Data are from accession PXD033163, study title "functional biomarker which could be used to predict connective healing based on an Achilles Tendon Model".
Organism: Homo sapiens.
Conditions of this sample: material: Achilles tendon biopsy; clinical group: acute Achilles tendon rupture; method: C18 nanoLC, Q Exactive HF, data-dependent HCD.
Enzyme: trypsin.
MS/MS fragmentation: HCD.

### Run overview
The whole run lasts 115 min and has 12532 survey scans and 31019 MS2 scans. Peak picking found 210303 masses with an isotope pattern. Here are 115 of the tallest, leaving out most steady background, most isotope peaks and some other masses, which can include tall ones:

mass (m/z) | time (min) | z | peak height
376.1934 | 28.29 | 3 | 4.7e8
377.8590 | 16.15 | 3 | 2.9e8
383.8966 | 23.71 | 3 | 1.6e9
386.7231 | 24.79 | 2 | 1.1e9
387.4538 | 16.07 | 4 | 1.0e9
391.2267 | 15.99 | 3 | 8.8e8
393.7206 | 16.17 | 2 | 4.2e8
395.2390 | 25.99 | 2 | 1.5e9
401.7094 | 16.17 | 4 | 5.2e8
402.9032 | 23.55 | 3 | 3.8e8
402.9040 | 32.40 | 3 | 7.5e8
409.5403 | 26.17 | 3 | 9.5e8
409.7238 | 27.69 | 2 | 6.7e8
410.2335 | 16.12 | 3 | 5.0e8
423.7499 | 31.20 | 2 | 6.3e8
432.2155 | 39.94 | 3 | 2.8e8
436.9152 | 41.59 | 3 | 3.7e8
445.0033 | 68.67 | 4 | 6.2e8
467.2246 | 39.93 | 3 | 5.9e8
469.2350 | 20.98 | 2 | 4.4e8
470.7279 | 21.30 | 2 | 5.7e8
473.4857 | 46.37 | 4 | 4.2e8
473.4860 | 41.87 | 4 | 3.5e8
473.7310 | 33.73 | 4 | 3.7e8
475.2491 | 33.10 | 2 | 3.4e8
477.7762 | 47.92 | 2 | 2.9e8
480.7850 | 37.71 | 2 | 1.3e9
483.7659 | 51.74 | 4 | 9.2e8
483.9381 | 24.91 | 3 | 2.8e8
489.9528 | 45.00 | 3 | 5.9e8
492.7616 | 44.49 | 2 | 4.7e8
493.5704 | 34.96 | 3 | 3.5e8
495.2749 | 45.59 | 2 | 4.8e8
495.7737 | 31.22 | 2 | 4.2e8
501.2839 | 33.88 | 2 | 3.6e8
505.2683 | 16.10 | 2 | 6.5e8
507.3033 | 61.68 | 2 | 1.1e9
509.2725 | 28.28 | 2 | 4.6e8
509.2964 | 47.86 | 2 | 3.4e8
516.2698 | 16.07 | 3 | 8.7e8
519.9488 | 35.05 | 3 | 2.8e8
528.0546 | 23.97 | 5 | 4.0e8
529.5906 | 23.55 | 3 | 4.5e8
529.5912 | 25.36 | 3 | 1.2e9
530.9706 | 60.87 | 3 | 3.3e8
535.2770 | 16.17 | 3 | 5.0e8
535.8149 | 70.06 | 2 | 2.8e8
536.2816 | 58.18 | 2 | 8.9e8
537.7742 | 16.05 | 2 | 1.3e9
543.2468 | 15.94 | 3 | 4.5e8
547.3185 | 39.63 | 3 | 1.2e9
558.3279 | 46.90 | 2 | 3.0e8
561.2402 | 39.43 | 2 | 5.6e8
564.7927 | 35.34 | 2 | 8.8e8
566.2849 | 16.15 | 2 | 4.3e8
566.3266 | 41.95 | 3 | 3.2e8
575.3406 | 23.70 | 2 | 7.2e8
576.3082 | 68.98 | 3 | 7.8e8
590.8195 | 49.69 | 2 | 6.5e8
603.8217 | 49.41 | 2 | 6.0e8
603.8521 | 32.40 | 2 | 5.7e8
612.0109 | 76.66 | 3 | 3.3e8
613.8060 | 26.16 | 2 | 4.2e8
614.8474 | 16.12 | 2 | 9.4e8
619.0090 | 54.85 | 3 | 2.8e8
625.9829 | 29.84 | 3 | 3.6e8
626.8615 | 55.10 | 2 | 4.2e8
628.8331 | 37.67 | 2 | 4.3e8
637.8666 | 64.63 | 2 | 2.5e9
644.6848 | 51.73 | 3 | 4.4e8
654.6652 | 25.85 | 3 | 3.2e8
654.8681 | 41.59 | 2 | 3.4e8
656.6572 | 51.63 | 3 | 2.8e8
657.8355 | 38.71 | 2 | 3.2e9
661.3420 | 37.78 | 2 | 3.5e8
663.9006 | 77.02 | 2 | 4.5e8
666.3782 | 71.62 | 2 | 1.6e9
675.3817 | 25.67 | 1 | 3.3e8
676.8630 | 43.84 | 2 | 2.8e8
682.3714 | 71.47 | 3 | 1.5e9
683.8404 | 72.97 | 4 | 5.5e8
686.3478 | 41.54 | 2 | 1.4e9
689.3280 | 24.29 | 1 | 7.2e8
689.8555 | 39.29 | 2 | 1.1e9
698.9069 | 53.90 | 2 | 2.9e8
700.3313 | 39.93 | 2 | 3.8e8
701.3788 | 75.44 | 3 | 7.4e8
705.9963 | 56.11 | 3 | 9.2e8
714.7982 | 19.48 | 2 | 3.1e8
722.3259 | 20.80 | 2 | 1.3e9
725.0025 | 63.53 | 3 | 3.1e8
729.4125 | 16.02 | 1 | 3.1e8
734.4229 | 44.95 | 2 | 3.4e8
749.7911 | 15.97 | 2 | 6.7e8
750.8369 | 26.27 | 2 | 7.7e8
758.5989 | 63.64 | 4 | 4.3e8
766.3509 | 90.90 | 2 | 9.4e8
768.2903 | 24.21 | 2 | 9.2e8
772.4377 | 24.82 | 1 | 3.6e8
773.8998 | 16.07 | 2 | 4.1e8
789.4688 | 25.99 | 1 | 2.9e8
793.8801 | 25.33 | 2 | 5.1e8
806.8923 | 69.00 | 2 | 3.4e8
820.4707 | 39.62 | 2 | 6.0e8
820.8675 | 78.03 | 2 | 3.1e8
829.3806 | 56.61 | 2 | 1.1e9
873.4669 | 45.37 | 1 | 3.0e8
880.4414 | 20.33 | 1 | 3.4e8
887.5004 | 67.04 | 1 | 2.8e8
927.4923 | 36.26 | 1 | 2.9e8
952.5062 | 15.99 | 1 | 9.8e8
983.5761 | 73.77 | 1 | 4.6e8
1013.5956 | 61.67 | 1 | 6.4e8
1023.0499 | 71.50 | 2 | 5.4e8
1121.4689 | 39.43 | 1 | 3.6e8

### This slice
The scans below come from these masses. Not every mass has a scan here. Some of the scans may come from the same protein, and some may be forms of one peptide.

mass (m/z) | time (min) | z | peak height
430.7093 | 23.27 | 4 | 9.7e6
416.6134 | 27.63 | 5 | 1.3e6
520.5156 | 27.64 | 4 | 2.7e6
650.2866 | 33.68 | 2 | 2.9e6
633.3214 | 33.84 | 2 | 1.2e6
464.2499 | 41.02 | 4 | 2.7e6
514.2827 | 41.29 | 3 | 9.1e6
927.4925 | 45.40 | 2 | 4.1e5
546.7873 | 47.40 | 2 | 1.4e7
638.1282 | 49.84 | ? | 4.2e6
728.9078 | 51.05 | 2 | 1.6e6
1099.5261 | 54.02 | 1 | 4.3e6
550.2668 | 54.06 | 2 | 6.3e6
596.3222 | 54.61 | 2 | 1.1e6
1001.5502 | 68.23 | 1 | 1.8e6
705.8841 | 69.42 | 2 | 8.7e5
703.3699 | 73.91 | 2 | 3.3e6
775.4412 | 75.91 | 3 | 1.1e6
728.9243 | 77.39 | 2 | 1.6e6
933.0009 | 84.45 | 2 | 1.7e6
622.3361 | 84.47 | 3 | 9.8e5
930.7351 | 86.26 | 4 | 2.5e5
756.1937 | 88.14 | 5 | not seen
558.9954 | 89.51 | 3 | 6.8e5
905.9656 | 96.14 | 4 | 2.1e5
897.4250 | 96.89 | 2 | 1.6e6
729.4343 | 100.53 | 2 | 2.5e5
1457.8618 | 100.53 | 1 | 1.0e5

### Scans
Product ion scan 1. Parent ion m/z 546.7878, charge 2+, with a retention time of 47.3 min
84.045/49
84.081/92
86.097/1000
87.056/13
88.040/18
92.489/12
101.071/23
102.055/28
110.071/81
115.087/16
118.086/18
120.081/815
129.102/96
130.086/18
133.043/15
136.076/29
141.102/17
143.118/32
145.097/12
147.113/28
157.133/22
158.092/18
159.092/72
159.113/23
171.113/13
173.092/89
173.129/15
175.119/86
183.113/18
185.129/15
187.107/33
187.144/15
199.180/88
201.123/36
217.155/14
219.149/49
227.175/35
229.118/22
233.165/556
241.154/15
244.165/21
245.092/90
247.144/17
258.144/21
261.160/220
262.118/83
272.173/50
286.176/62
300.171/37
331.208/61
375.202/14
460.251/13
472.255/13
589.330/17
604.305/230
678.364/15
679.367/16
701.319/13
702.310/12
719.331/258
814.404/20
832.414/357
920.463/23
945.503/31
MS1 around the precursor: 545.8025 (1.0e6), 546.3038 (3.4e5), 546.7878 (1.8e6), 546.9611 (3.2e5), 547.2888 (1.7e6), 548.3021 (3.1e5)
Assignments:
m/z 175.119: y(1) +R
m/z 331.208: y(3) +GV
m/z 460.251: y(4) +E
m/z 604.305: y(6) +GS
m/z 719.331: y(7) +D
m/z 832.414: y(8) +L
m/z 945.503: y(9) +L
m/z 261.160: b(2) +FL
m/z 158.092: y(1)-NH3
m/z 701.319: y(7)-H2O
m/z 702.310: y(7)-NH3
m/z 814.404: y(8)-H2O
m/z 233.165: a(2)
m/z 199.180: internal LL-CO
m/z 201.123: internal LD-CO
m/z 227.175: internal LL
m/z 229.118: internal LD
m/z 84.045: imm(E-H2O)
m/z 86.097: imm(L/I)
m/z 88.040: imm(D)
m/z 102.055: imm(E)
m/z 120.081: imm(F)
Peptide matches: {"FLLDGSEGVR": "99%"}

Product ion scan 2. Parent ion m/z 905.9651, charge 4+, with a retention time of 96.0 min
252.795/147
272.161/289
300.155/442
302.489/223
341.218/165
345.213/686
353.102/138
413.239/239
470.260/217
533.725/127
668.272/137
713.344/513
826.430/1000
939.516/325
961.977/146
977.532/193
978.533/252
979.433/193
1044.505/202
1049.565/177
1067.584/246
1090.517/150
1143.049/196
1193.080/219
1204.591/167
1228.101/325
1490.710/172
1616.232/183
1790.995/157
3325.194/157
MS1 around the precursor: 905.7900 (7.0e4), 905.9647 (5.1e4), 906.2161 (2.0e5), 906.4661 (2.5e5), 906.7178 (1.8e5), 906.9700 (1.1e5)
Assignments:
m/z 345.213: y(3) +PTK
m/z 961.977: y(16)++
m/z 1143.049: y(19)++ +AQY
m/z 1228.101: y(21)++ +AV
m/z 300.155: b(2) +[+57.0215]-LE
m/z 413.239: b(3) +I
m/z 470.260: b(4) +G
m/z 713.344: b(6) +QD
m/z 826.430: b(7) +L
m/z 939.516: b(8) +I
m/z 1067.584: b(9) +Q
m/z 1049.565: b(9)-H2O
m/z 272.161: a(2)
m/z 341.218: internal IQV
Peptide matches: {"[+57.0215]-LEIGQDLIQVAVAQYADTVRPEFYFNTHPTK": "40%"}

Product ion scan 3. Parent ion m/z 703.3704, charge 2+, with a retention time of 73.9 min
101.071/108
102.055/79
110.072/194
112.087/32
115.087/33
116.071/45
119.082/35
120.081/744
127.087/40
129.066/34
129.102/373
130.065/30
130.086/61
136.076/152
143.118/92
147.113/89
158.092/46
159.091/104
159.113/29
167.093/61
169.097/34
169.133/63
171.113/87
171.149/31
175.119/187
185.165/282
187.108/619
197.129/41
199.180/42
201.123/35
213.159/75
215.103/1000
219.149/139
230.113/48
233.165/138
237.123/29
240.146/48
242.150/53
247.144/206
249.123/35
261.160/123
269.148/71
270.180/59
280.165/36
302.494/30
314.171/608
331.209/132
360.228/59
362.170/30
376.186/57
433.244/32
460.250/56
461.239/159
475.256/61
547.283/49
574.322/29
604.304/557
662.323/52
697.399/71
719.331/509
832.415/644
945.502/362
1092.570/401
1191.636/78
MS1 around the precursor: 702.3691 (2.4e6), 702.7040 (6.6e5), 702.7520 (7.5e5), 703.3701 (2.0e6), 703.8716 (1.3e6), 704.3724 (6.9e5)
Compared with scan 1, this peptide measures about 313.17 Da heavier. The peaks in common include scan 1's y(1), y(3), y(4), y(6), y(7), y(8) and y(9). Moved by the same mass: that scan's b(2) to 574.322 (b(5) here).
Assignments:
m/z 175.119: y(1) +R
m/z 331.209: y(3) +GV
m/z 460.250: y(4) +E
m/z 547.283: y(5) +S
m/z 604.304: y(6) +G
m/z 719.331: y(7) +D
m/z 832.415: y(8) +L
m/z 945.502: y(9) +L
m/z 1092.570: y(10) +F
m/z 1191.636: y(11) +V
m/z 215.103: b(2) +DV
m/z 314.171: b(3) +V
m/z 461.239: b(4) +F
m/z 574.322: b(5) +L
m/z 158.092: y(1)-NH3
m/z 187.108: a(2)
m/z 433.244: a(4)
m/z 219.149: internal VF-CO
m/z 233.165: internal FL-CO
m/z 247.144: internal VF
m/z 261.160: internal FL
m/z 360.228: internal VFL
m/z 102.055: imm(E)
m/z 112.087: imm(R-NH3)
m/z 120.081: imm(F)
Peptide matches: {"DVVFLLDGSEGVR": "99%"}

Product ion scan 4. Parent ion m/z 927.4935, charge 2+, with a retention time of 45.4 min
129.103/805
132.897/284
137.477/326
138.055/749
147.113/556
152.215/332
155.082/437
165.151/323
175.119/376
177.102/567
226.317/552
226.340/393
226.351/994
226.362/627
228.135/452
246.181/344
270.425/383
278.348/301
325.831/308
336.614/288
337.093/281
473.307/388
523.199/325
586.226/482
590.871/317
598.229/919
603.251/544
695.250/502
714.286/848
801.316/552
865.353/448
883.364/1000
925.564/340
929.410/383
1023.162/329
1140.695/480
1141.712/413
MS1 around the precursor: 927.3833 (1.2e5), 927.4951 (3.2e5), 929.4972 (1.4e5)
Assignments:
m/z 147.113: y(1) +K
m/z 246.181: y(2) +V
m/z 473.307: y(4) +NL
m/z 925.564: y(8)
m/z 1140.695: y(10) +SK
m/z 586.226: b(4)
m/z 714.286: b(5) +Q
m/z 801.316: b(6) +S
m/z 929.410: b(7) +K
m/z 129.103: y(1)-H2O
m/z 177.102: a(1)
Peptide matches: {"[+57.0215]-FDEHQSKPEILNLVK": "50%", "FDEH[+57.0215]QSKPEILNLVK": "15%"}

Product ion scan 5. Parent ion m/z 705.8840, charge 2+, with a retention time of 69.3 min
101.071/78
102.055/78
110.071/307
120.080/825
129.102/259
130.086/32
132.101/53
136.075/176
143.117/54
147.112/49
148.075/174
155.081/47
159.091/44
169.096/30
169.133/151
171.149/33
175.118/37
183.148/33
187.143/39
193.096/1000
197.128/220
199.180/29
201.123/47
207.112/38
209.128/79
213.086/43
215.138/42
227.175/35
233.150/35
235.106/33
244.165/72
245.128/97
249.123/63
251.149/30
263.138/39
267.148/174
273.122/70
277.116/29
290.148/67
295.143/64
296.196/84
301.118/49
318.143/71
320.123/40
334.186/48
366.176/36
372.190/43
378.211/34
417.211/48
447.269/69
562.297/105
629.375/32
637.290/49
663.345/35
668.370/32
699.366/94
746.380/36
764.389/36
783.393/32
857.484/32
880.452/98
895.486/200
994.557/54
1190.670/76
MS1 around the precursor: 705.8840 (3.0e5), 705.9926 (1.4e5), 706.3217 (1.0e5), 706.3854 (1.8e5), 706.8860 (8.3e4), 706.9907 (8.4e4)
Assignments:
m/z 132.101: y(1) +I
m/z 233.150: y(2) +T
m/z 699.366: y(6)
m/z 895.486: y(8) +PV
m/z 994.557: y(9) +V
m/z 1190.670: y(11) +PV
m/z 318.143: b(2) +[+57.0215]-YP
m/z 417.211: b(3) +V
m/z 215.138: y(2)-H2O
m/z 193.096: a(1)
m/z 290.148: a(2)
m/z 296.196: internal PVV
m/z 334.186: internal PVH
m/z 366.176: internal HLD
m/z 447.269: internal PVHL
m/z 562.297: internal PVHLD
m/z 629.375: internal PVVPVH
m/z 663.345: internal PVHLDT
m/z 110.071: imm(H)
m/z 136.075: imm(Y)
Peptide matches: {"[+57.0215]-YPVVPVHLDTTI": "75%"}

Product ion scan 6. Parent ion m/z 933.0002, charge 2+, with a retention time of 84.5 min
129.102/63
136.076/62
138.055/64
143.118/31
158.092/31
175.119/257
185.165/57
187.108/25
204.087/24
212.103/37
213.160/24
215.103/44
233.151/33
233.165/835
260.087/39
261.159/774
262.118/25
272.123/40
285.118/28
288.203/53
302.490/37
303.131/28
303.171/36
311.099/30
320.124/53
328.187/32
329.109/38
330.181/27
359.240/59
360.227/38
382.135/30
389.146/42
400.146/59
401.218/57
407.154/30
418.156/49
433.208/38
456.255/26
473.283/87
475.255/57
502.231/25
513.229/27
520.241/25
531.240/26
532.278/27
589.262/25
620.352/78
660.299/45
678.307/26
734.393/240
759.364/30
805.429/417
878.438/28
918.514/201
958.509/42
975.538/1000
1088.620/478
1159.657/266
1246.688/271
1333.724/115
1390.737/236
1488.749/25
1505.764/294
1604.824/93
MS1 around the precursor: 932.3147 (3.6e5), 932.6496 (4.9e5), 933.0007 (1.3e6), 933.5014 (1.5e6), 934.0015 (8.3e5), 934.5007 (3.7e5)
Assignments:
m/z 175.119: y(1) +R
m/z 288.203: y(2) +I
m/z 359.240: y(3) +A
m/z 473.283: y(4) +N
m/z 620.352: y(5) +F
m/z 734.393: y(6) +N
m/z 805.429: y(7) +A
m/z 918.514: y(8) +L
m/z 975.538: y(9) +G
m/z 1088.620: y(10) +L
m/z 1159.657: y(11) +A
m/z 1246.688: y(12) +S
m/z 1333.724: y(13) +S
m/z 1390.737: y(14) +G
m/z 1505.764: y(15) +D
m/z 1604.824: y(16) +V
m/z 261.159: b(2) +FL
m/z 360.227: b(3) +V
m/z 475.255: b(4) +D
m/z 532.278: b(5) +G
m/z 158.092: y(1)-NH3
m/z 456.255: y(4)-NH3
m/z 958.509: y(9)-NH3
m/z 759.364: b(8)-H2O
m/z 1488.749: b(15)-H2O
m/z 233.165: a(2)
m/z 185.165: internal LV-CO
m/z 187.108: internal VD-CO
m/z 213.160: internal LV
m/z 215.103: internal VD
m/z 260.087: internal DGS
m/z 262.118: internal NF
m/z 272.123: internal VDG
m/z 303.131: internal GSSA
m/z 328.187: internal LVD
Peptide matches: {"FLVDGSSALGLANFNAIR": "99%"}

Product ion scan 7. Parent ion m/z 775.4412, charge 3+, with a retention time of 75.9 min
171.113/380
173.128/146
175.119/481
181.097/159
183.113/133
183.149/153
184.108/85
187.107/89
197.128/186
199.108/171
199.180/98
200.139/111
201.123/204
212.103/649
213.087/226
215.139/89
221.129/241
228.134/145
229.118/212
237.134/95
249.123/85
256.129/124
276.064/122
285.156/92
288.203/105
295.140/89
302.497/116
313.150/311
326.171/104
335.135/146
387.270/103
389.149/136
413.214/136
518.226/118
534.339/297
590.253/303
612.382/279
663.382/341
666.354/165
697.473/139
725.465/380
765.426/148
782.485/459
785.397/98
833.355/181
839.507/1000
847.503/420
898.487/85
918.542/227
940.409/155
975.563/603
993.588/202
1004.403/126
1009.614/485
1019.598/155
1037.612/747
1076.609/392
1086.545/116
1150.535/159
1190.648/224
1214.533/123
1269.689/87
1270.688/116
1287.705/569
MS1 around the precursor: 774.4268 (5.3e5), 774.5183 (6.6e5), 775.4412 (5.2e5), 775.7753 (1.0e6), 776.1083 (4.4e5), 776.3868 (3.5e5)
Assignments:
m/z 175.119: y(1) +R
m/z 288.203: y(2) +L
m/z 387.270: y(3) +V
m/z 534.339: y(4) +F
m/z 663.382: y(5) +E
m/z 847.503: y(7) +AL
m/z 918.542: y(8) +A
m/z 975.563: y(9) +G
m/z 1076.609: y(10) +T
m/z 1190.648: y(11) +N
m/z 1287.705: y(12) +P
m/z 612.382: b(5)
m/z 725.465: b(6) +L
m/z 782.485: b(7) +G
m/z 839.507: b(8) +G
m/z 1037.612: b(10) +PT
m/z 1269.689: y(12)-H2O
m/z 1270.688: y(12)-NH3
m/z 1019.598: b(10)-H2O
m/z 697.473: a(6)
m/z 1009.614: a(10)
m/z 171.113: internal LG
m/z 181.097: internal PT-H2O
m/z 184.108: internal PN-CO
m/z 197.128: internal LT-H2O
m/z 199.108: internal PT
m/z 212.103: internal PN
m/z 215.139: internal LT
m/z 228.134: internal LGG
m/z 256.129: internal GPT
m/z 295.140: internal TPN-H2O
m/z 313.150: internal TPN
Peptide matches: {"RQLTLLGGPTPNTGAALEFVLR": "99%"}

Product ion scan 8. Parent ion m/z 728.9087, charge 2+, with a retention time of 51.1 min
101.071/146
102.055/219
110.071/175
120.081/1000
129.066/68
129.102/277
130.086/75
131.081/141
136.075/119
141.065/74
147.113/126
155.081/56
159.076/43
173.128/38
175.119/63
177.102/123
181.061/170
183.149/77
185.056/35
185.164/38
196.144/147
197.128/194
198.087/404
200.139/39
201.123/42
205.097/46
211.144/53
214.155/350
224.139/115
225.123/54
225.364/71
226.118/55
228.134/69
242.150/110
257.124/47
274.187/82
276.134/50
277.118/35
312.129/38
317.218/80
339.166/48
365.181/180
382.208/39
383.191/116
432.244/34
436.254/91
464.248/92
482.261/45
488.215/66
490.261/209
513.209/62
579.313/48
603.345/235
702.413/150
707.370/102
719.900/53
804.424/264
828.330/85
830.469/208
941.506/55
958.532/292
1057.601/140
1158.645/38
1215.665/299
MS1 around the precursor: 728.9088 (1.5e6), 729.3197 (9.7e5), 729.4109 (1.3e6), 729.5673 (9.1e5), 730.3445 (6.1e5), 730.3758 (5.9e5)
Assignments:
m/z 274.187: y(2) +RV
m/z 490.261: y(4) +SE
m/z 603.345: y(5) +I
m/z 702.413: y(6) +V
m/z 830.469: y(7) +Q
m/z 958.532: y(8) +Q
m/z 1057.601: y(9) +V
m/z 1158.645: y(10) +T
m/z 1215.665: y(11) +G
m/z 242.150: b(2) +QL
m/z 941.506: y(8)-NH3
m/z 224.139: b(2)-H2O
m/z 225.123: b(2)-NH3
m/z 382.208: b(4)-H2O
m/z 383.191: b(4)-NH3
m/z 482.261: b(5)-NH3
m/z 101.071: a(1)
m/z 214.155: a(2)
m/z 719.900: p-H2O++
m/z 102.055: imm(E)
Peptide matches: {"QLGTVQQVISERV": "99%"}

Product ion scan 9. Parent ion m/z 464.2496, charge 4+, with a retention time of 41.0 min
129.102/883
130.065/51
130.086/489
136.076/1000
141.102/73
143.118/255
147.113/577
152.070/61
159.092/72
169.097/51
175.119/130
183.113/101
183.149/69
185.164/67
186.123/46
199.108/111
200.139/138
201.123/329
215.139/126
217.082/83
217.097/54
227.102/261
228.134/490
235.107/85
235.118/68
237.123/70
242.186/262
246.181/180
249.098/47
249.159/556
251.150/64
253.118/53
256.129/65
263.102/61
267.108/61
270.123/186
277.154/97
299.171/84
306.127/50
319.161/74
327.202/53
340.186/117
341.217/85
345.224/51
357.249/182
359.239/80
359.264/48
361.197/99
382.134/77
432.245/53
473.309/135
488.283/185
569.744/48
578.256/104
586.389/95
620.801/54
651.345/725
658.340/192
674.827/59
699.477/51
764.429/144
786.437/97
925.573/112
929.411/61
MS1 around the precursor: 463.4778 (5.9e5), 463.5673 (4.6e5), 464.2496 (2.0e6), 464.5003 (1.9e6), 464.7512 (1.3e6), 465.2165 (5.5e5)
Assignments:
m/z 147.113: y(1) +K
m/z 246.181: y(2) +V
m/z 359.264: y(3) +L
m/z 473.309: y(4) +N
m/z 586.389: y(5) +L
m/z 699.477: y(6) +I
m/z 925.573: y(8) +PE
m/z 929.411: b(7)
m/z 578.256: b(9)++ +PE
m/z 129.102: y(1)-H2O
m/z 130.086: y(1)-NH3
m/z 569.744: b(9)-NH3++
Peptide matches: {"[+57.0215]-FDEHQSKPEILNLVK": "35%", "FDEH[+57.0215]QSKPEILNLVK": "25%", "FDEHQSK[+57.0215]PEILNLVK": "10%", "FDE[+57.0215]HQSKPEILNLVK": "5%"}

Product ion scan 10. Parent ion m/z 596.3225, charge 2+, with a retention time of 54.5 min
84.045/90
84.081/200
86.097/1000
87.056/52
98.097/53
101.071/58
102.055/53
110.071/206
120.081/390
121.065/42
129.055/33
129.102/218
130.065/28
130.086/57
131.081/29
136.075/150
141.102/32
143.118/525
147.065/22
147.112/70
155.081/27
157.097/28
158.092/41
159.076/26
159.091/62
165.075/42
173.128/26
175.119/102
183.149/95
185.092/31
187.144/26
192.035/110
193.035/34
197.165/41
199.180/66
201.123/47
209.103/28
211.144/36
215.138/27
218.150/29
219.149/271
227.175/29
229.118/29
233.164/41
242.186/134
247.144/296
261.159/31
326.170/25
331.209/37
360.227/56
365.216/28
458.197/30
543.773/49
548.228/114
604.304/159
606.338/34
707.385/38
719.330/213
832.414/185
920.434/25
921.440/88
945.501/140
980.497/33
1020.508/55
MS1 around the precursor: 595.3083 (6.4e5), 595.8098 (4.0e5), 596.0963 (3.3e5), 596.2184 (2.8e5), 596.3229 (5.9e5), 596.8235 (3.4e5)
Against scan 1, the neutral mass is about 99.07 Da heavier. The peaks in common include that scan's y(1), y(3), y(6), y(7), y(8) and y(9). Moved by the same mass: that scan's b(2) to 360.227 (b(3) here).
Assignments:
m/z 175.119: y(1) +R
m/z 331.209: y(3) +GV
m/z 604.304: y(6) +GSE
m/z 719.330: y(7) +D
m/z 832.414: y(8) +L
m/z 945.501: y(9) +L
m/z 247.144: b(2) +VF
m/z 360.227: b(3) +L
m/z 158.092: y(1)-NH3
m/z 219.149: a(2)
m/z 129.102: internal GV-CO
m/z 157.097: internal GV
m/z 199.180: internal LL-CO
m/z 201.123: internal LD-CO
m/z 227.175: internal LL
m/z 229.118: internal LD
m/z 233.164: internal FL-CO
m/z 261.159: internal FL
m/z 84.045: imm(E-H2O)
m/z 86.097: imm(L/I)
m/z 102.055: imm(E)
m/z 120.081: imm(F)
Peptide matches: {"VFLLDGSEGVR": "99%"}

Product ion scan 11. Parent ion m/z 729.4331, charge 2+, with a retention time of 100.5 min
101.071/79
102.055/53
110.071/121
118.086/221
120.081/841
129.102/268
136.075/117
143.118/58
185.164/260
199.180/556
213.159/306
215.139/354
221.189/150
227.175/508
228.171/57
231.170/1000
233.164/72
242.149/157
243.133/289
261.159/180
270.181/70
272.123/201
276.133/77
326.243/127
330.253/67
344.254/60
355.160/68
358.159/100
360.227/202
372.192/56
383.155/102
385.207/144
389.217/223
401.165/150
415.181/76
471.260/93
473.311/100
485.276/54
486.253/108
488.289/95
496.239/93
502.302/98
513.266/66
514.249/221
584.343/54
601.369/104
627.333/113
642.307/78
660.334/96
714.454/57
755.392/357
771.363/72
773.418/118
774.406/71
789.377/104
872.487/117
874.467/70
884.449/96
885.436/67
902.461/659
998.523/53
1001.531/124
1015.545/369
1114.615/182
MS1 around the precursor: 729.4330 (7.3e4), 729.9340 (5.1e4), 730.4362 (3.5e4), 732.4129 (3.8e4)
Assignments:
m/z 118.086: y(1) +V
m/z 231.170: y(2) +L
m/z 344.254: y(3) +L
m/z 243.133: b(2) +IE
m/z 358.159: b(3) +D
m/z 415.181: b(4) +G
m/z 514.249: b(5) +V
m/z 627.333: b(6) +L
m/z 755.392: b(7) +Q
m/z 902.461: b(8) +F
m/z 1015.545: b(9) +L
m/z 1114.615: b(10) +V
m/z 213.159: y(2)-H2O
m/z 326.243: y(3)-H2O
m/z 496.239: b(5)-H2O
m/z 884.449: b(8)-H2O
m/z 885.436: b(8)-NH3
m/z 998.523: b(9)-NH3
m/z 215.139: a(2)
m/z 486.253: a(5)
m/z 874.467: a(8)
m/z 199.180: internal LL-CO
m/z 227.175: internal LL
m/z 233.164: internal FL-CO
m/z 242.149: internal LQ
m/z 261.159: internal FL
m/z 270.181: internal GVL
m/z 272.123: internal DGV
m/z 276.133: internal QF
m/z 360.227: internal FLV
m/z 385.207: internal DGVL
m/z 389.217: internal LQF
m/z 401.165: internal EDGV
m/z 473.311: internal FLVL
m/z 488.289: internal VLQF
m/z 502.302: internal LQFL
m/z 101.071: imm(Q)
m/z 102.055: imm(E)
m/z 120.081: imm(F)
Peptide matches: {"IEDGVLQFLVLLV": "99%"}

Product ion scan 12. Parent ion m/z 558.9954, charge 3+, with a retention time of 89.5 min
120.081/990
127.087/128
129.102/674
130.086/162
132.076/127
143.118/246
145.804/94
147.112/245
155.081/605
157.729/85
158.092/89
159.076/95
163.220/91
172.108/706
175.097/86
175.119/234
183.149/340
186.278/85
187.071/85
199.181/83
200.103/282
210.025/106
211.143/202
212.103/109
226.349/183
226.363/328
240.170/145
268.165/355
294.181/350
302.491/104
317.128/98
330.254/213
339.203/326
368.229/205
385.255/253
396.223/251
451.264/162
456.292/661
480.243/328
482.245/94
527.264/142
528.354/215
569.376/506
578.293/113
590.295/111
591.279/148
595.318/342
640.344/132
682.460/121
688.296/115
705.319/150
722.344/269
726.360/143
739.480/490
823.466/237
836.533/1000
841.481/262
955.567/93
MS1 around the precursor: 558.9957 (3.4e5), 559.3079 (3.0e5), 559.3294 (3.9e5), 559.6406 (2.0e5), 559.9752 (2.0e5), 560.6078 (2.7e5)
Assignments:
m/z 175.119: y(1) +R
m/z 385.255: y(3) +PL
m/z 456.292: y(4) +A
m/z 569.376: y(5) +L
m/z 682.460: y(6) +L
m/z 739.480: y(7) +G
m/z 836.533: y(8) +P
m/z 200.103: b(2) +[+57.0215]-AA
m/z 595.318: b(6)
m/z 726.360: b(7) +M
m/z 158.092: y(1)-NH3
m/z 368.229: y(3)-NH3
m/z 578.293: b(6)-NH3
m/z 172.108: a(2)
m/z 268.165: internal LPG
m/z 317.128: internal QGM
m/z 339.203: internal PLQ
m/z 396.223: internal PLQG
m/z 527.264: internal PLQGM
m/z 640.344: internal PLQGML
Peptide matches: {"[+57.0215]-AAPLQGMLPGLLAPLR": "70%"}

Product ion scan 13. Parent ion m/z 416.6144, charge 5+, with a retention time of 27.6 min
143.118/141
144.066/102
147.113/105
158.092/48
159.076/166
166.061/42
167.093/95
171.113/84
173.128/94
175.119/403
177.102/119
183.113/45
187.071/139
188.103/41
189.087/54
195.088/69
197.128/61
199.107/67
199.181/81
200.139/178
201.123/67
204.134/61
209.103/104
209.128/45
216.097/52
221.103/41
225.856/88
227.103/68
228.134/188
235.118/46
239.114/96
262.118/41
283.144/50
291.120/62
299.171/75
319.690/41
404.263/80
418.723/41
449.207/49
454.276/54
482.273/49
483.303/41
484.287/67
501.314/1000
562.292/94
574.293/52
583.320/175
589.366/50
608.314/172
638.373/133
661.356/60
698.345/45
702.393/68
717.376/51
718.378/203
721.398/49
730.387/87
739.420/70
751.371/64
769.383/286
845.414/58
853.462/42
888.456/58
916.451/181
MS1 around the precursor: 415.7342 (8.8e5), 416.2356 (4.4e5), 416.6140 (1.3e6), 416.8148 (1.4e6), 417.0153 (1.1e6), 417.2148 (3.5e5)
Assignments:
m/z 175.119: y(1) +R
m/z 404.263: y(3) +TK
m/z 501.314: y(4) +P
m/z 638.373: y(5) +H
m/z 319.690: y(5)++
m/z 739.420: y(6) +T
m/z 853.462: y(7) +N
m/z 187.071: b(2) +AD
m/z 769.383: b(7)
m/z 916.451: b(8) +F
m/z 158.092: y(1)-NH3
m/z 483.303: y(4)-H2O
m/z 484.287: y(4)-NH3
m/z 418.723: y(7)-NH3++
m/z 751.371: b(7)-H2O
m/z 159.076: a(2)
m/z 888.456: a(8)
m/z 171.113: internal PT-CO
m/z 173.128: internal TV-CO
m/z 183.113: internal TV-H2O
m/z 188.103: internal NT-CO
m/z 199.107: internal PT
m/z 201.123: internal TV
m/z 216.097: internal NT
m/z 221.103: internal TH-H2O
m/z 227.103: internal PE
m/z 235.118: internal HP
m/z 239.114: internal TH
m/z 262.118: internal FN
m/z 454.276: internal TVRP
m/z 482.273: internal VRPE
Peptide matches: {"ADTVRPEFYFNTHPTKR": "99%"}

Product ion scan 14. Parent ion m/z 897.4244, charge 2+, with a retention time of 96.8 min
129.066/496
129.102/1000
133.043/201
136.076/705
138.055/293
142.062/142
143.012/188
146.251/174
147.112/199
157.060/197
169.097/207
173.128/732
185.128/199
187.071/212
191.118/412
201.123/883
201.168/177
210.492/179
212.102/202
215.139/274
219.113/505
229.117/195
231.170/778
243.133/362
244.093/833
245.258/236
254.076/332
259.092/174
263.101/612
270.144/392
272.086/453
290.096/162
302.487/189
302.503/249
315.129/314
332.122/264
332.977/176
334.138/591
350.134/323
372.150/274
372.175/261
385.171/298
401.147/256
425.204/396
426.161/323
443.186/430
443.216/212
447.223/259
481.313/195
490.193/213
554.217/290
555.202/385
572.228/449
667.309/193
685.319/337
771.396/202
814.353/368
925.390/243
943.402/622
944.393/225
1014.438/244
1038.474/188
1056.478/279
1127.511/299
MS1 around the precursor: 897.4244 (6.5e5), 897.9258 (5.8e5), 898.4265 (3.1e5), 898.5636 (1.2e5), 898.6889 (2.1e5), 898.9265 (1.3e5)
Assignments:
m/z 231.170: y(2) +LV
m/z 129.066: b(2) +GA
m/z 244.093: b(3) +D
m/z 372.150: b(4) +Q
m/z 443.186: b(5) +A
m/z 572.228: b(6) +E
m/z 685.319: b(7) +L
m/z 814.353: b(8) +E
m/z 943.402: b(9) +E
m/z 1056.478: b(10) +I
m/z 1127.511: b(11) +A
m/z 426.161: b(5)-NH3
m/z 554.217: b(6)-H2O
m/z 555.202: b(6)-NH3
m/z 667.309: b(7)-H2O
m/z 925.390: b(9)-H2O
m/z 1038.474: b(10)-H2O
m/z 272.086: internal DSS-H2O
m/z 290.096: internal DSS
m/z 315.129: internal ADQ
m/z 332.122: internal FDS-H2O
m/z 334.138: internal AFD
m/z 350.134: internal FDS
m/z 372.175: internal ELE
m/z 447.223: internal IAFD
Peptide matches: {"GADQAELEEIAFDSSLV": "99%"}

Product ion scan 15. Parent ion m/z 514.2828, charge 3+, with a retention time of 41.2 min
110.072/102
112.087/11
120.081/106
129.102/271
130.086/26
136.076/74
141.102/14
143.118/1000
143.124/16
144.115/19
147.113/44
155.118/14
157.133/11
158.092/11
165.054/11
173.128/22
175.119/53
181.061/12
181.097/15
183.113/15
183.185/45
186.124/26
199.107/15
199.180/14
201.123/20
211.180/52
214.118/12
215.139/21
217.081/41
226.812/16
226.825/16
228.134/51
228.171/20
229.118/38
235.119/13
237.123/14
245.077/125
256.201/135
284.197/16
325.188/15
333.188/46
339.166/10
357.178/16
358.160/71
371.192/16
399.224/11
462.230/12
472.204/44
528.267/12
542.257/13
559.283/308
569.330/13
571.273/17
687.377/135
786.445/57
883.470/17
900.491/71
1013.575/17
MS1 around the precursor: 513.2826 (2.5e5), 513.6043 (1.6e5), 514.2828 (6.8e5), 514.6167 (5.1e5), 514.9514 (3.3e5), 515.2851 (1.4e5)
Assignments:
m/z 175.119: y(1) +R
m/z 333.188: y(3) +GT
m/z 462.230: y(4) +E
m/z 559.283: y(5) +P
m/z 687.377: y(6) +K
m/z 786.445: y(7) +V
m/z 900.491: y(8) +N
m/z 1013.575: y(9) +L
m/z 284.197: b(2) +[+57.0215]-II
m/z 399.224: b(3) +D
m/z 528.267: b(4) +E
m/z 158.092: y(1)-NH3
m/z 542.257: y(5)-NH3
m/z 883.470: y(8)-NH3
m/z 143.118: a(1)
m/z 256.201: a(2)
m/z 186.124: internal NV-CO
m/z 201.123: internal ID-CO
m/z 214.118: internal NV
m/z 217.081: internal DE-CO
m/z 228.134: internal LN
m/z 228.171: internal VK
m/z 229.118: internal ID
m/z 245.077: internal DE
m/z 339.166: internal ELN-H2O
m/z 357.178: internal ELN
m/z 358.160: internal IDE
m/z 472.204: internal DELN
m/z 112.087: imm(R-NH3)
Peptide matches: {"[+57.0215]-IIDELNVKPEGTR": "75%"}

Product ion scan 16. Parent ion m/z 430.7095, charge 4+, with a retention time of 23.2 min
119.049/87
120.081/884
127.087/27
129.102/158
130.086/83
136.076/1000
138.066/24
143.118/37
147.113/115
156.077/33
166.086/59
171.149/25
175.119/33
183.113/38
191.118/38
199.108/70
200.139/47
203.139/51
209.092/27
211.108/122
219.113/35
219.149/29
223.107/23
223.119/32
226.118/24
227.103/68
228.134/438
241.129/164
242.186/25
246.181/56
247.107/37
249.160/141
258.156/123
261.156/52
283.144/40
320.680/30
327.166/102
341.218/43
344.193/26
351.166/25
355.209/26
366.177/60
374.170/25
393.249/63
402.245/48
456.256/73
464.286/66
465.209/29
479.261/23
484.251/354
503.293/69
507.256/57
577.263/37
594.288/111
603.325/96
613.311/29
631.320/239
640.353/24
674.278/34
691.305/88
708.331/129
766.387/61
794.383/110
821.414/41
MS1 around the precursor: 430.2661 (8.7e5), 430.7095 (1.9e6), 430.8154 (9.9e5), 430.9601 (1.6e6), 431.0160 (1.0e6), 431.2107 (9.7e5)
Assignments: no ion series assigned
Peptide matches: none found

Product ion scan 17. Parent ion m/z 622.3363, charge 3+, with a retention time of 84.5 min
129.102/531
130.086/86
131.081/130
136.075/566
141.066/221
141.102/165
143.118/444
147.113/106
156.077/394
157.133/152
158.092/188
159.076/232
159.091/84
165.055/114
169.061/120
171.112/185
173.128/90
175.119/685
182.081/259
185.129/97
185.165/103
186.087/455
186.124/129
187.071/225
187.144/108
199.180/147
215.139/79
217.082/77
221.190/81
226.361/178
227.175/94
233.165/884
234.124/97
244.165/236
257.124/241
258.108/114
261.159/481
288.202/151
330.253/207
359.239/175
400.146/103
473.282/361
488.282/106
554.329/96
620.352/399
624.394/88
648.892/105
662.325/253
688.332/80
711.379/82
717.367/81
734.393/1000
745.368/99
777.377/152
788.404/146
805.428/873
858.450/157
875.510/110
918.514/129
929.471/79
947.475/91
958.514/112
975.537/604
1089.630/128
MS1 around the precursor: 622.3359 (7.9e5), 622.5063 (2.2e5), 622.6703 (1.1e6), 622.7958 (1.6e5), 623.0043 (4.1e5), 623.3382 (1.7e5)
Same neutral mass as scan 6, at another charge and at about the same time. Recurring here: that scan's y(2), y(3), y(4), y(5), y(6), y(7), y(8) and y(9).
Assignments:
m/z 175.119: y(1) +R
m/z 288.202: y(2) +I
m/z 359.239: y(3) +A
m/z 473.282: y(4) +N
m/z 620.352: y(5) +F
m/z 734.393: y(6) +N
m/z 805.428: y(7) +A
m/z 918.514: y(8) +L
m/z 975.537: y(9) +G
m/z 261.159: b(2) +FL
m/z 777.377: b(8)
m/z 947.475: b(10) +LG
m/z 158.092: y(1)-NH3
m/z 717.367: y(6)-NH3
m/z 788.404: y(7)-NH3
m/z 958.514: y(9)-NH3
m/z 688.332: b(7)-H2O
m/z 929.471: b(10)-H2O
m/z 233.165: a(2)
m/z 131.081: internal SA-CO
m/z 141.066: internal SA-H2O
m/z 143.118: internal LG-CO
m/z 157.133: internal AL-CO
m/z 159.076: internal SA
m/z 171.112: internal LG
m/z 185.129: internal AL
m/z 186.087: internal AN
Peptide matches: {"FLVDGSSALGLANFNAIR": "99%"}

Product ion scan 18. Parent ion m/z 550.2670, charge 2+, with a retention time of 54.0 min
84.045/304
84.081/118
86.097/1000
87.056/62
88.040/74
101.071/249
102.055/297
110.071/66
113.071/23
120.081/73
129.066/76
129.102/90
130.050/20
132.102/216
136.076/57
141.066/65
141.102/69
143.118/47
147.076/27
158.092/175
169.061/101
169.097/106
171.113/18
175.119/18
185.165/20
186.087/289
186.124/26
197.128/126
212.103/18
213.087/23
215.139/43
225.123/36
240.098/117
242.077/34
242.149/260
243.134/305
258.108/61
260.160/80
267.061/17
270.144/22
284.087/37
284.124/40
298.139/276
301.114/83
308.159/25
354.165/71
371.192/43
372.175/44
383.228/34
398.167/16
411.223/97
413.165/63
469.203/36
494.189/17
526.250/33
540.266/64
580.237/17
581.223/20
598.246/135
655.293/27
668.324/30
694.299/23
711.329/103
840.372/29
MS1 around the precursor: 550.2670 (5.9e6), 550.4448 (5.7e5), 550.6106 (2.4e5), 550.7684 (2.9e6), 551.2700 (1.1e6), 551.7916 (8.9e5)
Assignments:
m/z 132.102: y(1) +I
m/z 260.160: y(2) +Q
m/z 186.087: b(2) +NA
m/z 301.114: b(3) +D
m/z 398.167: b(4) +P
m/z 469.203: b(5) +A
m/z 598.246: b(6) +E
m/z 711.329: b(7) +L
m/z 840.372: b(8) +E
m/z 242.149: y(2)-H2O
m/z 243.134: y(2)-NH3
m/z 371.192: y(3)-H2O
m/z 372.175: y(3)-NH3
m/z 169.061: b(2)-NH3
m/z 284.087: b(3)-NH3
m/z 580.237: b(6)-H2O
m/z 581.223: b(6)-NH3
m/z 694.299: b(7)-NH3
m/z 87.056: a(1)
m/z 158.092: a(2)
m/z 141.102: internal PA-CO
m/z 169.097: internal PA
m/z 213.087: internal DP
m/z 240.098: internal EQ-H2O
m/z 258.108: internal EQ
m/z 284.124: internal ADP
m/z 298.139: internal PAE
m/z 411.223: internal PAEL
m/z 413.165: internal DPAE
m/z 540.266: internal PAELE
m/z 668.324: internal PAELEQ
m/z 84.045: imm(E-H2O)
m/z 86.097: imm(L/I)
m/z 88.040: imm(D)
m/z 101.071: imm(Q)
m/z 102.055: imm(E)
Peptide matches: {"NADPAELEQI": "99%"}

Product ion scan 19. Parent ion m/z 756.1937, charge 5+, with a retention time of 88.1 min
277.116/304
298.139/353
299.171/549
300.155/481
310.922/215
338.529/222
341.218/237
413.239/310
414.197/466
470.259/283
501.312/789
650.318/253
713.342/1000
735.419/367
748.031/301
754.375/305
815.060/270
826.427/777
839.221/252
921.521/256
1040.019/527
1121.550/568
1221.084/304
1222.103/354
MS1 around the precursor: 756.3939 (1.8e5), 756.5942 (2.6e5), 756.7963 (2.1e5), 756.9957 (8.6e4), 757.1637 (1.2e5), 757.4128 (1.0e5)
Assignments:
m/z 501.312: y(4)
m/z 1040.019: y(17)++
m/z 1121.550: y(18)++ +Y
m/z 748.031: y(18)+++
m/z 300.155: b(2) +[+57.0215]-LE
m/z 413.239: b(3) +I
m/z 470.259: b(4) +G
m/z 713.342: b(6) +QD
m/z 826.427: b(7) +L
m/z 277.116: internal EF
m/z 299.171: internal IGQ
m/z 341.218: internal IQV
m/z 414.197: internal IGQD
Peptide matches: {"[+57.0215]-LEIGQDLIQVAVAQYADTVRPEFYFNTHPTKR": "40%"}

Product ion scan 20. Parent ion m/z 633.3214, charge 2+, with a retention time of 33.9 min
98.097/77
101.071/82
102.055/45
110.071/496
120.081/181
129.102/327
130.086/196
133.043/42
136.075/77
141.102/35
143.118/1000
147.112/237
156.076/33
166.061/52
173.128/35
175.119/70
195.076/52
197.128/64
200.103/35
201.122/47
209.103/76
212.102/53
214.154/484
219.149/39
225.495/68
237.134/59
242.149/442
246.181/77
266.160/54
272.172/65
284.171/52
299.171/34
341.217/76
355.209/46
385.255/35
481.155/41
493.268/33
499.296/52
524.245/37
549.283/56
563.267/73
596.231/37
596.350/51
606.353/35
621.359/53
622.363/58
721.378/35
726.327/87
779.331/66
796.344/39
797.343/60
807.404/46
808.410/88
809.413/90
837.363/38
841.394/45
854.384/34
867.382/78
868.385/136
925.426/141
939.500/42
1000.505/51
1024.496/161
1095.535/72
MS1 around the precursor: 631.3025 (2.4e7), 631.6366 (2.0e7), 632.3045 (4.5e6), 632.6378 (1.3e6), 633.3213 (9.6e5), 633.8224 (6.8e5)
Assignments:
m/z 147.112: y(1) +K
m/z 246.181: y(2) +V
m/z 563.267: y(5) +SDD
m/z 726.327: y(6) +Y
m/z 854.384: y(7) +Q
m/z 925.426: y(8) +A
m/z 1024.496: y(9) +V
m/z 1095.535: y(10) +A
m/z 242.149: b(2) +[+57.0215]-IA
m/z 341.217: b(3) +V
m/z 129.102: y(1)-H2O
m/z 130.086: y(1)-NH3
m/z 837.363: y(7)-NH3
m/z 143.118: a(1)
m/z 214.154: a(2)
m/z 200.103: internal AQ
m/z 299.171: internal VAQ
m/z 481.155: internal YSDD
m/z 101.071: imm(Q)
m/z 136.075: imm(Y)
Peptide matches: {"[+57.0215]-IAVAQYSDDVK": "85%"}

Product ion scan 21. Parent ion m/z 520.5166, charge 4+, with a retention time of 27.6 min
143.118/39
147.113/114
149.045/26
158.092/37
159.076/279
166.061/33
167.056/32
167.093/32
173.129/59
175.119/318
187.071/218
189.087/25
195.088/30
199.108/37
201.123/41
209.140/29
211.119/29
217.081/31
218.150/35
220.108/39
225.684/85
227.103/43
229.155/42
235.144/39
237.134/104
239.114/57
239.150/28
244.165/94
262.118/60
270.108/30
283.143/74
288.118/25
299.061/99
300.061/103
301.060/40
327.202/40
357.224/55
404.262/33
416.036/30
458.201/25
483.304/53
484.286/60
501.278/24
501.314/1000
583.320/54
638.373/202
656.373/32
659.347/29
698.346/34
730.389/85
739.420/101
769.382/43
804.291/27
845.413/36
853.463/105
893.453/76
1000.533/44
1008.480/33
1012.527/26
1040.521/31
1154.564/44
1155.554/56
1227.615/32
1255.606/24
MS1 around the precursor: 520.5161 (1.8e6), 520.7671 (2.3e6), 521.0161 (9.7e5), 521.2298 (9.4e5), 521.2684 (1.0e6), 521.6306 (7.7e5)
Same neutral mass as scan 13, at another charge and at about the same time. The peaks in common include that scan's b(2), b(7), y(1), y(3), y(4), y(5), y(6) and y(7).
Assignments:
m/z 175.119: y(1) +R
m/z 404.262: y(3) +TK
m/z 501.314: y(4) +P
m/z 638.373: y(5) +H
m/z 739.420: y(6) +T
m/z 853.463: y(7) +N
m/z 1000.533: y(8) +F
m/z 187.071: b(2) +AD
m/z 288.118: b(3) +T
m/z 769.382: b(7)
m/z 158.092: y(1)-NH3
m/z 483.304: y(4)-H2O
m/z 484.286: y(4)-NH3
m/z 270.108: b(3)-H2O
m/z 159.076: a(2)
m/z 173.129: internal TV-CO
m/z 189.087: internal DT-CO
m/z 199.108: internal PT
m/z 201.123: internal TV
m/z 211.119: internal TH-CO
m/z 217.081: internal DT
m/z 227.103: internal PE
m/z 239.114: internal TH
m/z 262.118: internal FN
m/z 327.202: internal PTK
m/z 357.224: internal TVR
Peptide matches: {"ADTVRPEFYFNTHPTKR": "99%"}

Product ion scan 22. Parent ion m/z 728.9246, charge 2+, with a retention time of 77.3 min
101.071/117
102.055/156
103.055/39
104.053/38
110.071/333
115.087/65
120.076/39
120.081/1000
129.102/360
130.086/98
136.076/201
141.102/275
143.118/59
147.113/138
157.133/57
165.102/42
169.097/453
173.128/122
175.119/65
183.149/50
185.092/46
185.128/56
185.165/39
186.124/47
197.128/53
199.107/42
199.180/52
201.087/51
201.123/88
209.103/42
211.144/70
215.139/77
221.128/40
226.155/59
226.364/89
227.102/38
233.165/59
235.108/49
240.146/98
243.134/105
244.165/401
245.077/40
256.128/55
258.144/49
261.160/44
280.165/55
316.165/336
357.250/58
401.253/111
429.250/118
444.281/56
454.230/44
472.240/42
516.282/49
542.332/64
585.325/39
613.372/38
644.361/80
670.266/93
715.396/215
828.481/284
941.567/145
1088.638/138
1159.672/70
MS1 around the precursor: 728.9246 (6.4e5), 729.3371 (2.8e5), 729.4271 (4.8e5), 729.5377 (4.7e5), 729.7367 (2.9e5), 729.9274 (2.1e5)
Assignments:
m/z 147.113: y(1) +K
m/z 244.165: y(2) +P
m/z 357.250: y(3) +L
m/z 444.281: y(4) +S
m/z 644.361: y(6) +AE
m/z 715.396: y(7) +A
m/z 828.481: y(8) +L
m/z 941.567: y(9) +I
m/z 1088.638: y(10) +F
m/z 1159.672: y(11) +A
m/z 201.123: b(2) +LS
m/z 516.282: b(5) +PAF
m/z 129.102: y(1)-H2O
m/z 130.086: y(1)-NH3
m/z 226.155: y(2)-H2O
m/z 280.165: b(3)-H2O
m/z 173.128: a(2)
m/z 256.128: internal SPA
m/z 316.165: internal PAF
m/z 429.250: internal PAFI
m/z 542.332: internal PAFIL
m/z 613.372: internal PAFILA
m/z 102.055: imm(E)
m/z 120.081: imm(F)
Peptide matches: {"LSPAFILAAESLPK": "99%"}

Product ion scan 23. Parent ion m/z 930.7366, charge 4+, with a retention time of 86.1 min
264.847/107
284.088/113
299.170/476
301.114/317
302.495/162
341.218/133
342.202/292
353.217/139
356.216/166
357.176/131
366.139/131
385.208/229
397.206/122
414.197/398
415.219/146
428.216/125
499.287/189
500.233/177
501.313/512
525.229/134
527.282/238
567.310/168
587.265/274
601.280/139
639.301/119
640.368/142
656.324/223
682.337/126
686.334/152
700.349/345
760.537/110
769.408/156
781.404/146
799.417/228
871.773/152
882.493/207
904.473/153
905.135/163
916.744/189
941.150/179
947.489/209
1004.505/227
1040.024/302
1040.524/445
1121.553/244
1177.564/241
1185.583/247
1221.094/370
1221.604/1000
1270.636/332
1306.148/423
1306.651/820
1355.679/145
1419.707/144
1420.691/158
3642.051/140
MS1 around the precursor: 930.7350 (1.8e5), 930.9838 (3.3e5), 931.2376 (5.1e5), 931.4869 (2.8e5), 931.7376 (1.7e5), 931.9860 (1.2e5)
Assignments:
m/z 501.313: y(4)
m/z 1004.505: y(16)++
m/z 1040.024: y(17)++ +A
m/z 1121.553: y(18)++ +Y
m/z 1185.583: y(19)++ +Q
m/z 1221.094: y(20)++ +A
m/z 1270.636: y(21)++ +V
m/z 1306.148: y(22)++ +A
m/z 1355.679: y(23)++ +V
m/z 1419.707: y(24)++ +Q
m/z 356.216: b(3) +LEI
m/z 656.324: b(6) +GQD
m/z 769.408: b(7) +L
m/z 882.493: b(8) +I
m/z 639.301: b(6)-NH3
m/z 299.170: internal IGQ
m/z 301.114: internal GQD
m/z 341.218: internal IQV
m/z 342.202: internal DLI
m/z 357.176: internal QDL
m/z 414.197: internal IGQD
m/z 428.216: internal EIGQ
m/z 1040.524: y(17)++ M+1
m/z 1221.604: y(20)++ M+1
m/z 1306.651: y(22)++ M+1
Peptide matches: {"LEIGQDLIQVAVAQYADTVRPEFYFNTHPTKR": "90%"}

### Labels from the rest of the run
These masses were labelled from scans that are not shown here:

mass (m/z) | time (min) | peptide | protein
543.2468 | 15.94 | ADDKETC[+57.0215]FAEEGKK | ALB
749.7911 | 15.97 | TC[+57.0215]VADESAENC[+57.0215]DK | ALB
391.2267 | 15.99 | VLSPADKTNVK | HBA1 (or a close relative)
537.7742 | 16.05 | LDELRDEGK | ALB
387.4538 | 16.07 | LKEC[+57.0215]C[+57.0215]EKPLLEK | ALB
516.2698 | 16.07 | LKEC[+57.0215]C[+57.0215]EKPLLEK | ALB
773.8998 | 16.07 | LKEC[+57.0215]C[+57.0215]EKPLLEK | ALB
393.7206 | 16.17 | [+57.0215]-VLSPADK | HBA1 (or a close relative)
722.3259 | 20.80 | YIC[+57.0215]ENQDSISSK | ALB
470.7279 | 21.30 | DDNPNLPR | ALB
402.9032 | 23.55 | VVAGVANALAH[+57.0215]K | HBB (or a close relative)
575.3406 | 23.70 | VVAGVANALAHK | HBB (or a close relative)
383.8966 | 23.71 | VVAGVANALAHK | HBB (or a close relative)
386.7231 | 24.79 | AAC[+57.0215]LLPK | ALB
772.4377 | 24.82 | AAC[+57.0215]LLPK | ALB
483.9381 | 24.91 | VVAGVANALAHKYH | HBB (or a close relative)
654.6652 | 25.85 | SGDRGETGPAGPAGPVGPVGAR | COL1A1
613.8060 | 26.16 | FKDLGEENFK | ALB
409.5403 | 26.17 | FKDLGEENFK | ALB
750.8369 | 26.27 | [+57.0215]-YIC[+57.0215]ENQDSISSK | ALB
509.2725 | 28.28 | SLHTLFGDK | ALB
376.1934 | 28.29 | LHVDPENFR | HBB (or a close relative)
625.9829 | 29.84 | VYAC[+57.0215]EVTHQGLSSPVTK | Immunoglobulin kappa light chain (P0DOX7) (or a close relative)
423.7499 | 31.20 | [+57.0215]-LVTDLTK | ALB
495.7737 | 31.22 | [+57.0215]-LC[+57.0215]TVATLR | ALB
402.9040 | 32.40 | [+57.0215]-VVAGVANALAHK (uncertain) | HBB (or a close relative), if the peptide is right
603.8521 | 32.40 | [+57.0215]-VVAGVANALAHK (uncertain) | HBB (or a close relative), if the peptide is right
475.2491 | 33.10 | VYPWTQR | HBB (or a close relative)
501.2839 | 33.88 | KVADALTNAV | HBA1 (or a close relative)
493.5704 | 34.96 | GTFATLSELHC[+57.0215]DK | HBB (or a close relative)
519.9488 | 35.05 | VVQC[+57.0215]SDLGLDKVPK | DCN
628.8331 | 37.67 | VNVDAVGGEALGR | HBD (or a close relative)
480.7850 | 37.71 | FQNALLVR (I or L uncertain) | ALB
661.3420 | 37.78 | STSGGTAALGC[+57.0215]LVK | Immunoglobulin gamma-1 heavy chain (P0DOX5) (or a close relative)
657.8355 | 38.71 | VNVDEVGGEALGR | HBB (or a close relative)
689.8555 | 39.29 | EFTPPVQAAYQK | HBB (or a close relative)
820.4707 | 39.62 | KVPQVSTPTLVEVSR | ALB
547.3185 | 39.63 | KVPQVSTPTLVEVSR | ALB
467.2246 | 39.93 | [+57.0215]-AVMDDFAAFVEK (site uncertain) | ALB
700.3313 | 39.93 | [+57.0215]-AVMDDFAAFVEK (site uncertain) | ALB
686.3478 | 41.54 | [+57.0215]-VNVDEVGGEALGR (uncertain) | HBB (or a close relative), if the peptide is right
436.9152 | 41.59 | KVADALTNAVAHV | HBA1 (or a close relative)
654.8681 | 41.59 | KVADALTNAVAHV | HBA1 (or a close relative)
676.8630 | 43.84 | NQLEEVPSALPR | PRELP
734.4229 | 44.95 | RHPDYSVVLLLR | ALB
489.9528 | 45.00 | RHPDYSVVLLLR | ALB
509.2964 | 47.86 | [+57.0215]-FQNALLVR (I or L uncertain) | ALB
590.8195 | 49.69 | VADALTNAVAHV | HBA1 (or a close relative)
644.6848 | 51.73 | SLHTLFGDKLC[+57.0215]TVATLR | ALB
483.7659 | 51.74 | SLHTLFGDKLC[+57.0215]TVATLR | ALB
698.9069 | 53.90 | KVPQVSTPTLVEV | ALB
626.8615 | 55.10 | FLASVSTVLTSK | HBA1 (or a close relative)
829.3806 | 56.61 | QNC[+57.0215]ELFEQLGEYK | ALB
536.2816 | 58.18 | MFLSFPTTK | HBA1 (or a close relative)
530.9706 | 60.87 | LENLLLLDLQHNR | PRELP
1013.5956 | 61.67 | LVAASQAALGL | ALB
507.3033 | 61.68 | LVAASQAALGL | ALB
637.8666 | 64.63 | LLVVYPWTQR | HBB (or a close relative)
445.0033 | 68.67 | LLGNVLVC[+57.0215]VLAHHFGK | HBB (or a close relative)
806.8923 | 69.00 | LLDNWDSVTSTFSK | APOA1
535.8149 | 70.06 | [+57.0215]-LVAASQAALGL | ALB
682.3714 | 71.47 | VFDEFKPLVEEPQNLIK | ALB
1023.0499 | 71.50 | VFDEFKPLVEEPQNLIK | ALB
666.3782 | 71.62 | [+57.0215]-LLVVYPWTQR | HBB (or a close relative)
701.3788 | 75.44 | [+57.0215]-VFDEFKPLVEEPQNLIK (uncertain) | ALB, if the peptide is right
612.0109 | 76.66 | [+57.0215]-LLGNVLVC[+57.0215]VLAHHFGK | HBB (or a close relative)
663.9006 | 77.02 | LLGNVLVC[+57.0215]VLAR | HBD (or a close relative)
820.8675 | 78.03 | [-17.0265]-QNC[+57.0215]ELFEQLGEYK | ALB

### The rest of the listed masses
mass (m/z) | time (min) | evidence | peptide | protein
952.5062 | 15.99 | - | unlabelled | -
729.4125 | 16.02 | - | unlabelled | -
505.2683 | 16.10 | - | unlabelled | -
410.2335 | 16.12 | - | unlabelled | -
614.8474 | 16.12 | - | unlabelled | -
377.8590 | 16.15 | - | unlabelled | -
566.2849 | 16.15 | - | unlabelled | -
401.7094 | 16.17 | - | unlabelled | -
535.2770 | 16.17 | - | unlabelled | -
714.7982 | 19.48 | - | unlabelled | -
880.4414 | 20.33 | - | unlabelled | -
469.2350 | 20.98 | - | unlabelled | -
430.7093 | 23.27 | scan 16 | unlabelled | -
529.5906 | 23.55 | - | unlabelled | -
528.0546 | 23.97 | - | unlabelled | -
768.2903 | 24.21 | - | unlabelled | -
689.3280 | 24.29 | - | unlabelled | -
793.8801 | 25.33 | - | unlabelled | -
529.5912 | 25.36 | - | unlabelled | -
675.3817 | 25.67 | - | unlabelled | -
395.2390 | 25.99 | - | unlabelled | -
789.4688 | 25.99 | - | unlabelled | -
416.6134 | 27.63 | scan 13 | ADTVRPEFYFNTHPTKR | COL6A3
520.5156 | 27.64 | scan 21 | ADTVRPEFYFNTHPTKR | COL6A3
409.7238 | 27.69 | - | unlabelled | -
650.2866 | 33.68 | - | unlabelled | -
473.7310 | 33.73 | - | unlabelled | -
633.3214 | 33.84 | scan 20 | [+57.0215]-IAVAQYSDDVK | COL6A3
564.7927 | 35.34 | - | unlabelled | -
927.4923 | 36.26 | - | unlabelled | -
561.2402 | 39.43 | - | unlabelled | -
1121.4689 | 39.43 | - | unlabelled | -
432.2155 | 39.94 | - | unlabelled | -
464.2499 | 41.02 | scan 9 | [+57.0215]-FDEHQSKPEILNLVK (only a guess) | COL6A3, if the peptide is right
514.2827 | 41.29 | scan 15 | [+57.0215]-IIDELNVKPEGTR (uncertain) | COL6A3, if the peptide is right
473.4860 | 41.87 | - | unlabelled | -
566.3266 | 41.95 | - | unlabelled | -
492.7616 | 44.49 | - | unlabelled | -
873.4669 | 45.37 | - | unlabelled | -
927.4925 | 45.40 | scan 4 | [+57.0215]-FDEHQSKPEILNLVK (only a guess) | COL6A3, if the peptide is right
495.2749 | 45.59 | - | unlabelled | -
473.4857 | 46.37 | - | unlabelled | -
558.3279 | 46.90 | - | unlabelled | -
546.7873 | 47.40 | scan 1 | FLLDGSEGVR | COL6A3
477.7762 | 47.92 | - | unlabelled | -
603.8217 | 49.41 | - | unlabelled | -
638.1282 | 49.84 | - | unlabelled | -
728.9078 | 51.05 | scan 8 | QLGTVQQVISERV | COL6A3
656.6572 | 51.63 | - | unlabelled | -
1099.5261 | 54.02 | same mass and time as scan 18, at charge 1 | NADPAELEQI | COL6A3
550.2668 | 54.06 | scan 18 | NADPAELEQI | COL6A3
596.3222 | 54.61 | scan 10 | VFLLDGSEGVR | COL6A3
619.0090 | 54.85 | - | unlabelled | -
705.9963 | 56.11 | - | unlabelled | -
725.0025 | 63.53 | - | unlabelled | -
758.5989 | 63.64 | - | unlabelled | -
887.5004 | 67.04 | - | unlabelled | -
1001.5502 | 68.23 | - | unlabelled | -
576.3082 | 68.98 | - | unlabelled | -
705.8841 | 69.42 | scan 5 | [+57.0215]-YPVVPVHLDTTI (uncertain) | RNASE3, if the peptide is right
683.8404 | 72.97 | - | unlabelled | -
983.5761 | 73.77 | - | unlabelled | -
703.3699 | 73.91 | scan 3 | DVVFLLDGSEGVR | COL6A3
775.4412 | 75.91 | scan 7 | RQLTLLGGPTPNTGAALEFVLR | COL6A3
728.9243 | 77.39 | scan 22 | LSPAFILAAESLPK | COL6A3
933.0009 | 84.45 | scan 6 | FLVDGSSALGLANFNAIR | COL6A3
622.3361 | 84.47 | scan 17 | FLVDGSSALGLANFNAIR | COL6A3
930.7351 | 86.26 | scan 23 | LEIGQDLIQVAVAQYADTVRPEFYFNTHPTKR | COL6A3
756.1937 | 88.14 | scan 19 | [+57.0215]-LEIGQDLIQVAVAQYADTVRPEFYFNTHPTKR (only a guess) | COL6A3, if the peptide is right
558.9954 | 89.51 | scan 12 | [+57.0215]-AAPLQGMLPGLLAPLR (uncertain) | COL6A3, if the peptide is right
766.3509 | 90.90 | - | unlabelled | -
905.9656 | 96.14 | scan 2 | [+57.0215]-LEIGQDLIQVAVAQYADTVRPEFYFNTHPTK (only a guess) | COL6A3, if the peptide is right
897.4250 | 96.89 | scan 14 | GADQAELEEIAFDSSLV | COL6A3
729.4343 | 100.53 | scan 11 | IEDGVLQFLVLLV | COL6A3
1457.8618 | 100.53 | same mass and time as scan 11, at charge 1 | IEDGVLQFLVLLV | COL6A3

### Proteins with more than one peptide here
- Scans 1, 3, 6, 7, 8, 10, 11, 13, 14, 17, 18, 20, 21, 22 and 23: 13 peptides of Collagen alpha-3(VI) chain (COL6A3, P12111). These scans cover residues 448-465, 475-506, 586-602, 875-885, 936-948, 977-986, 988-1001, 1029-1041, 1096-1117 and 1193-1205 of its 3177 residues. Scans 2, 4, 9, 12, 15 and 19 may belong here too.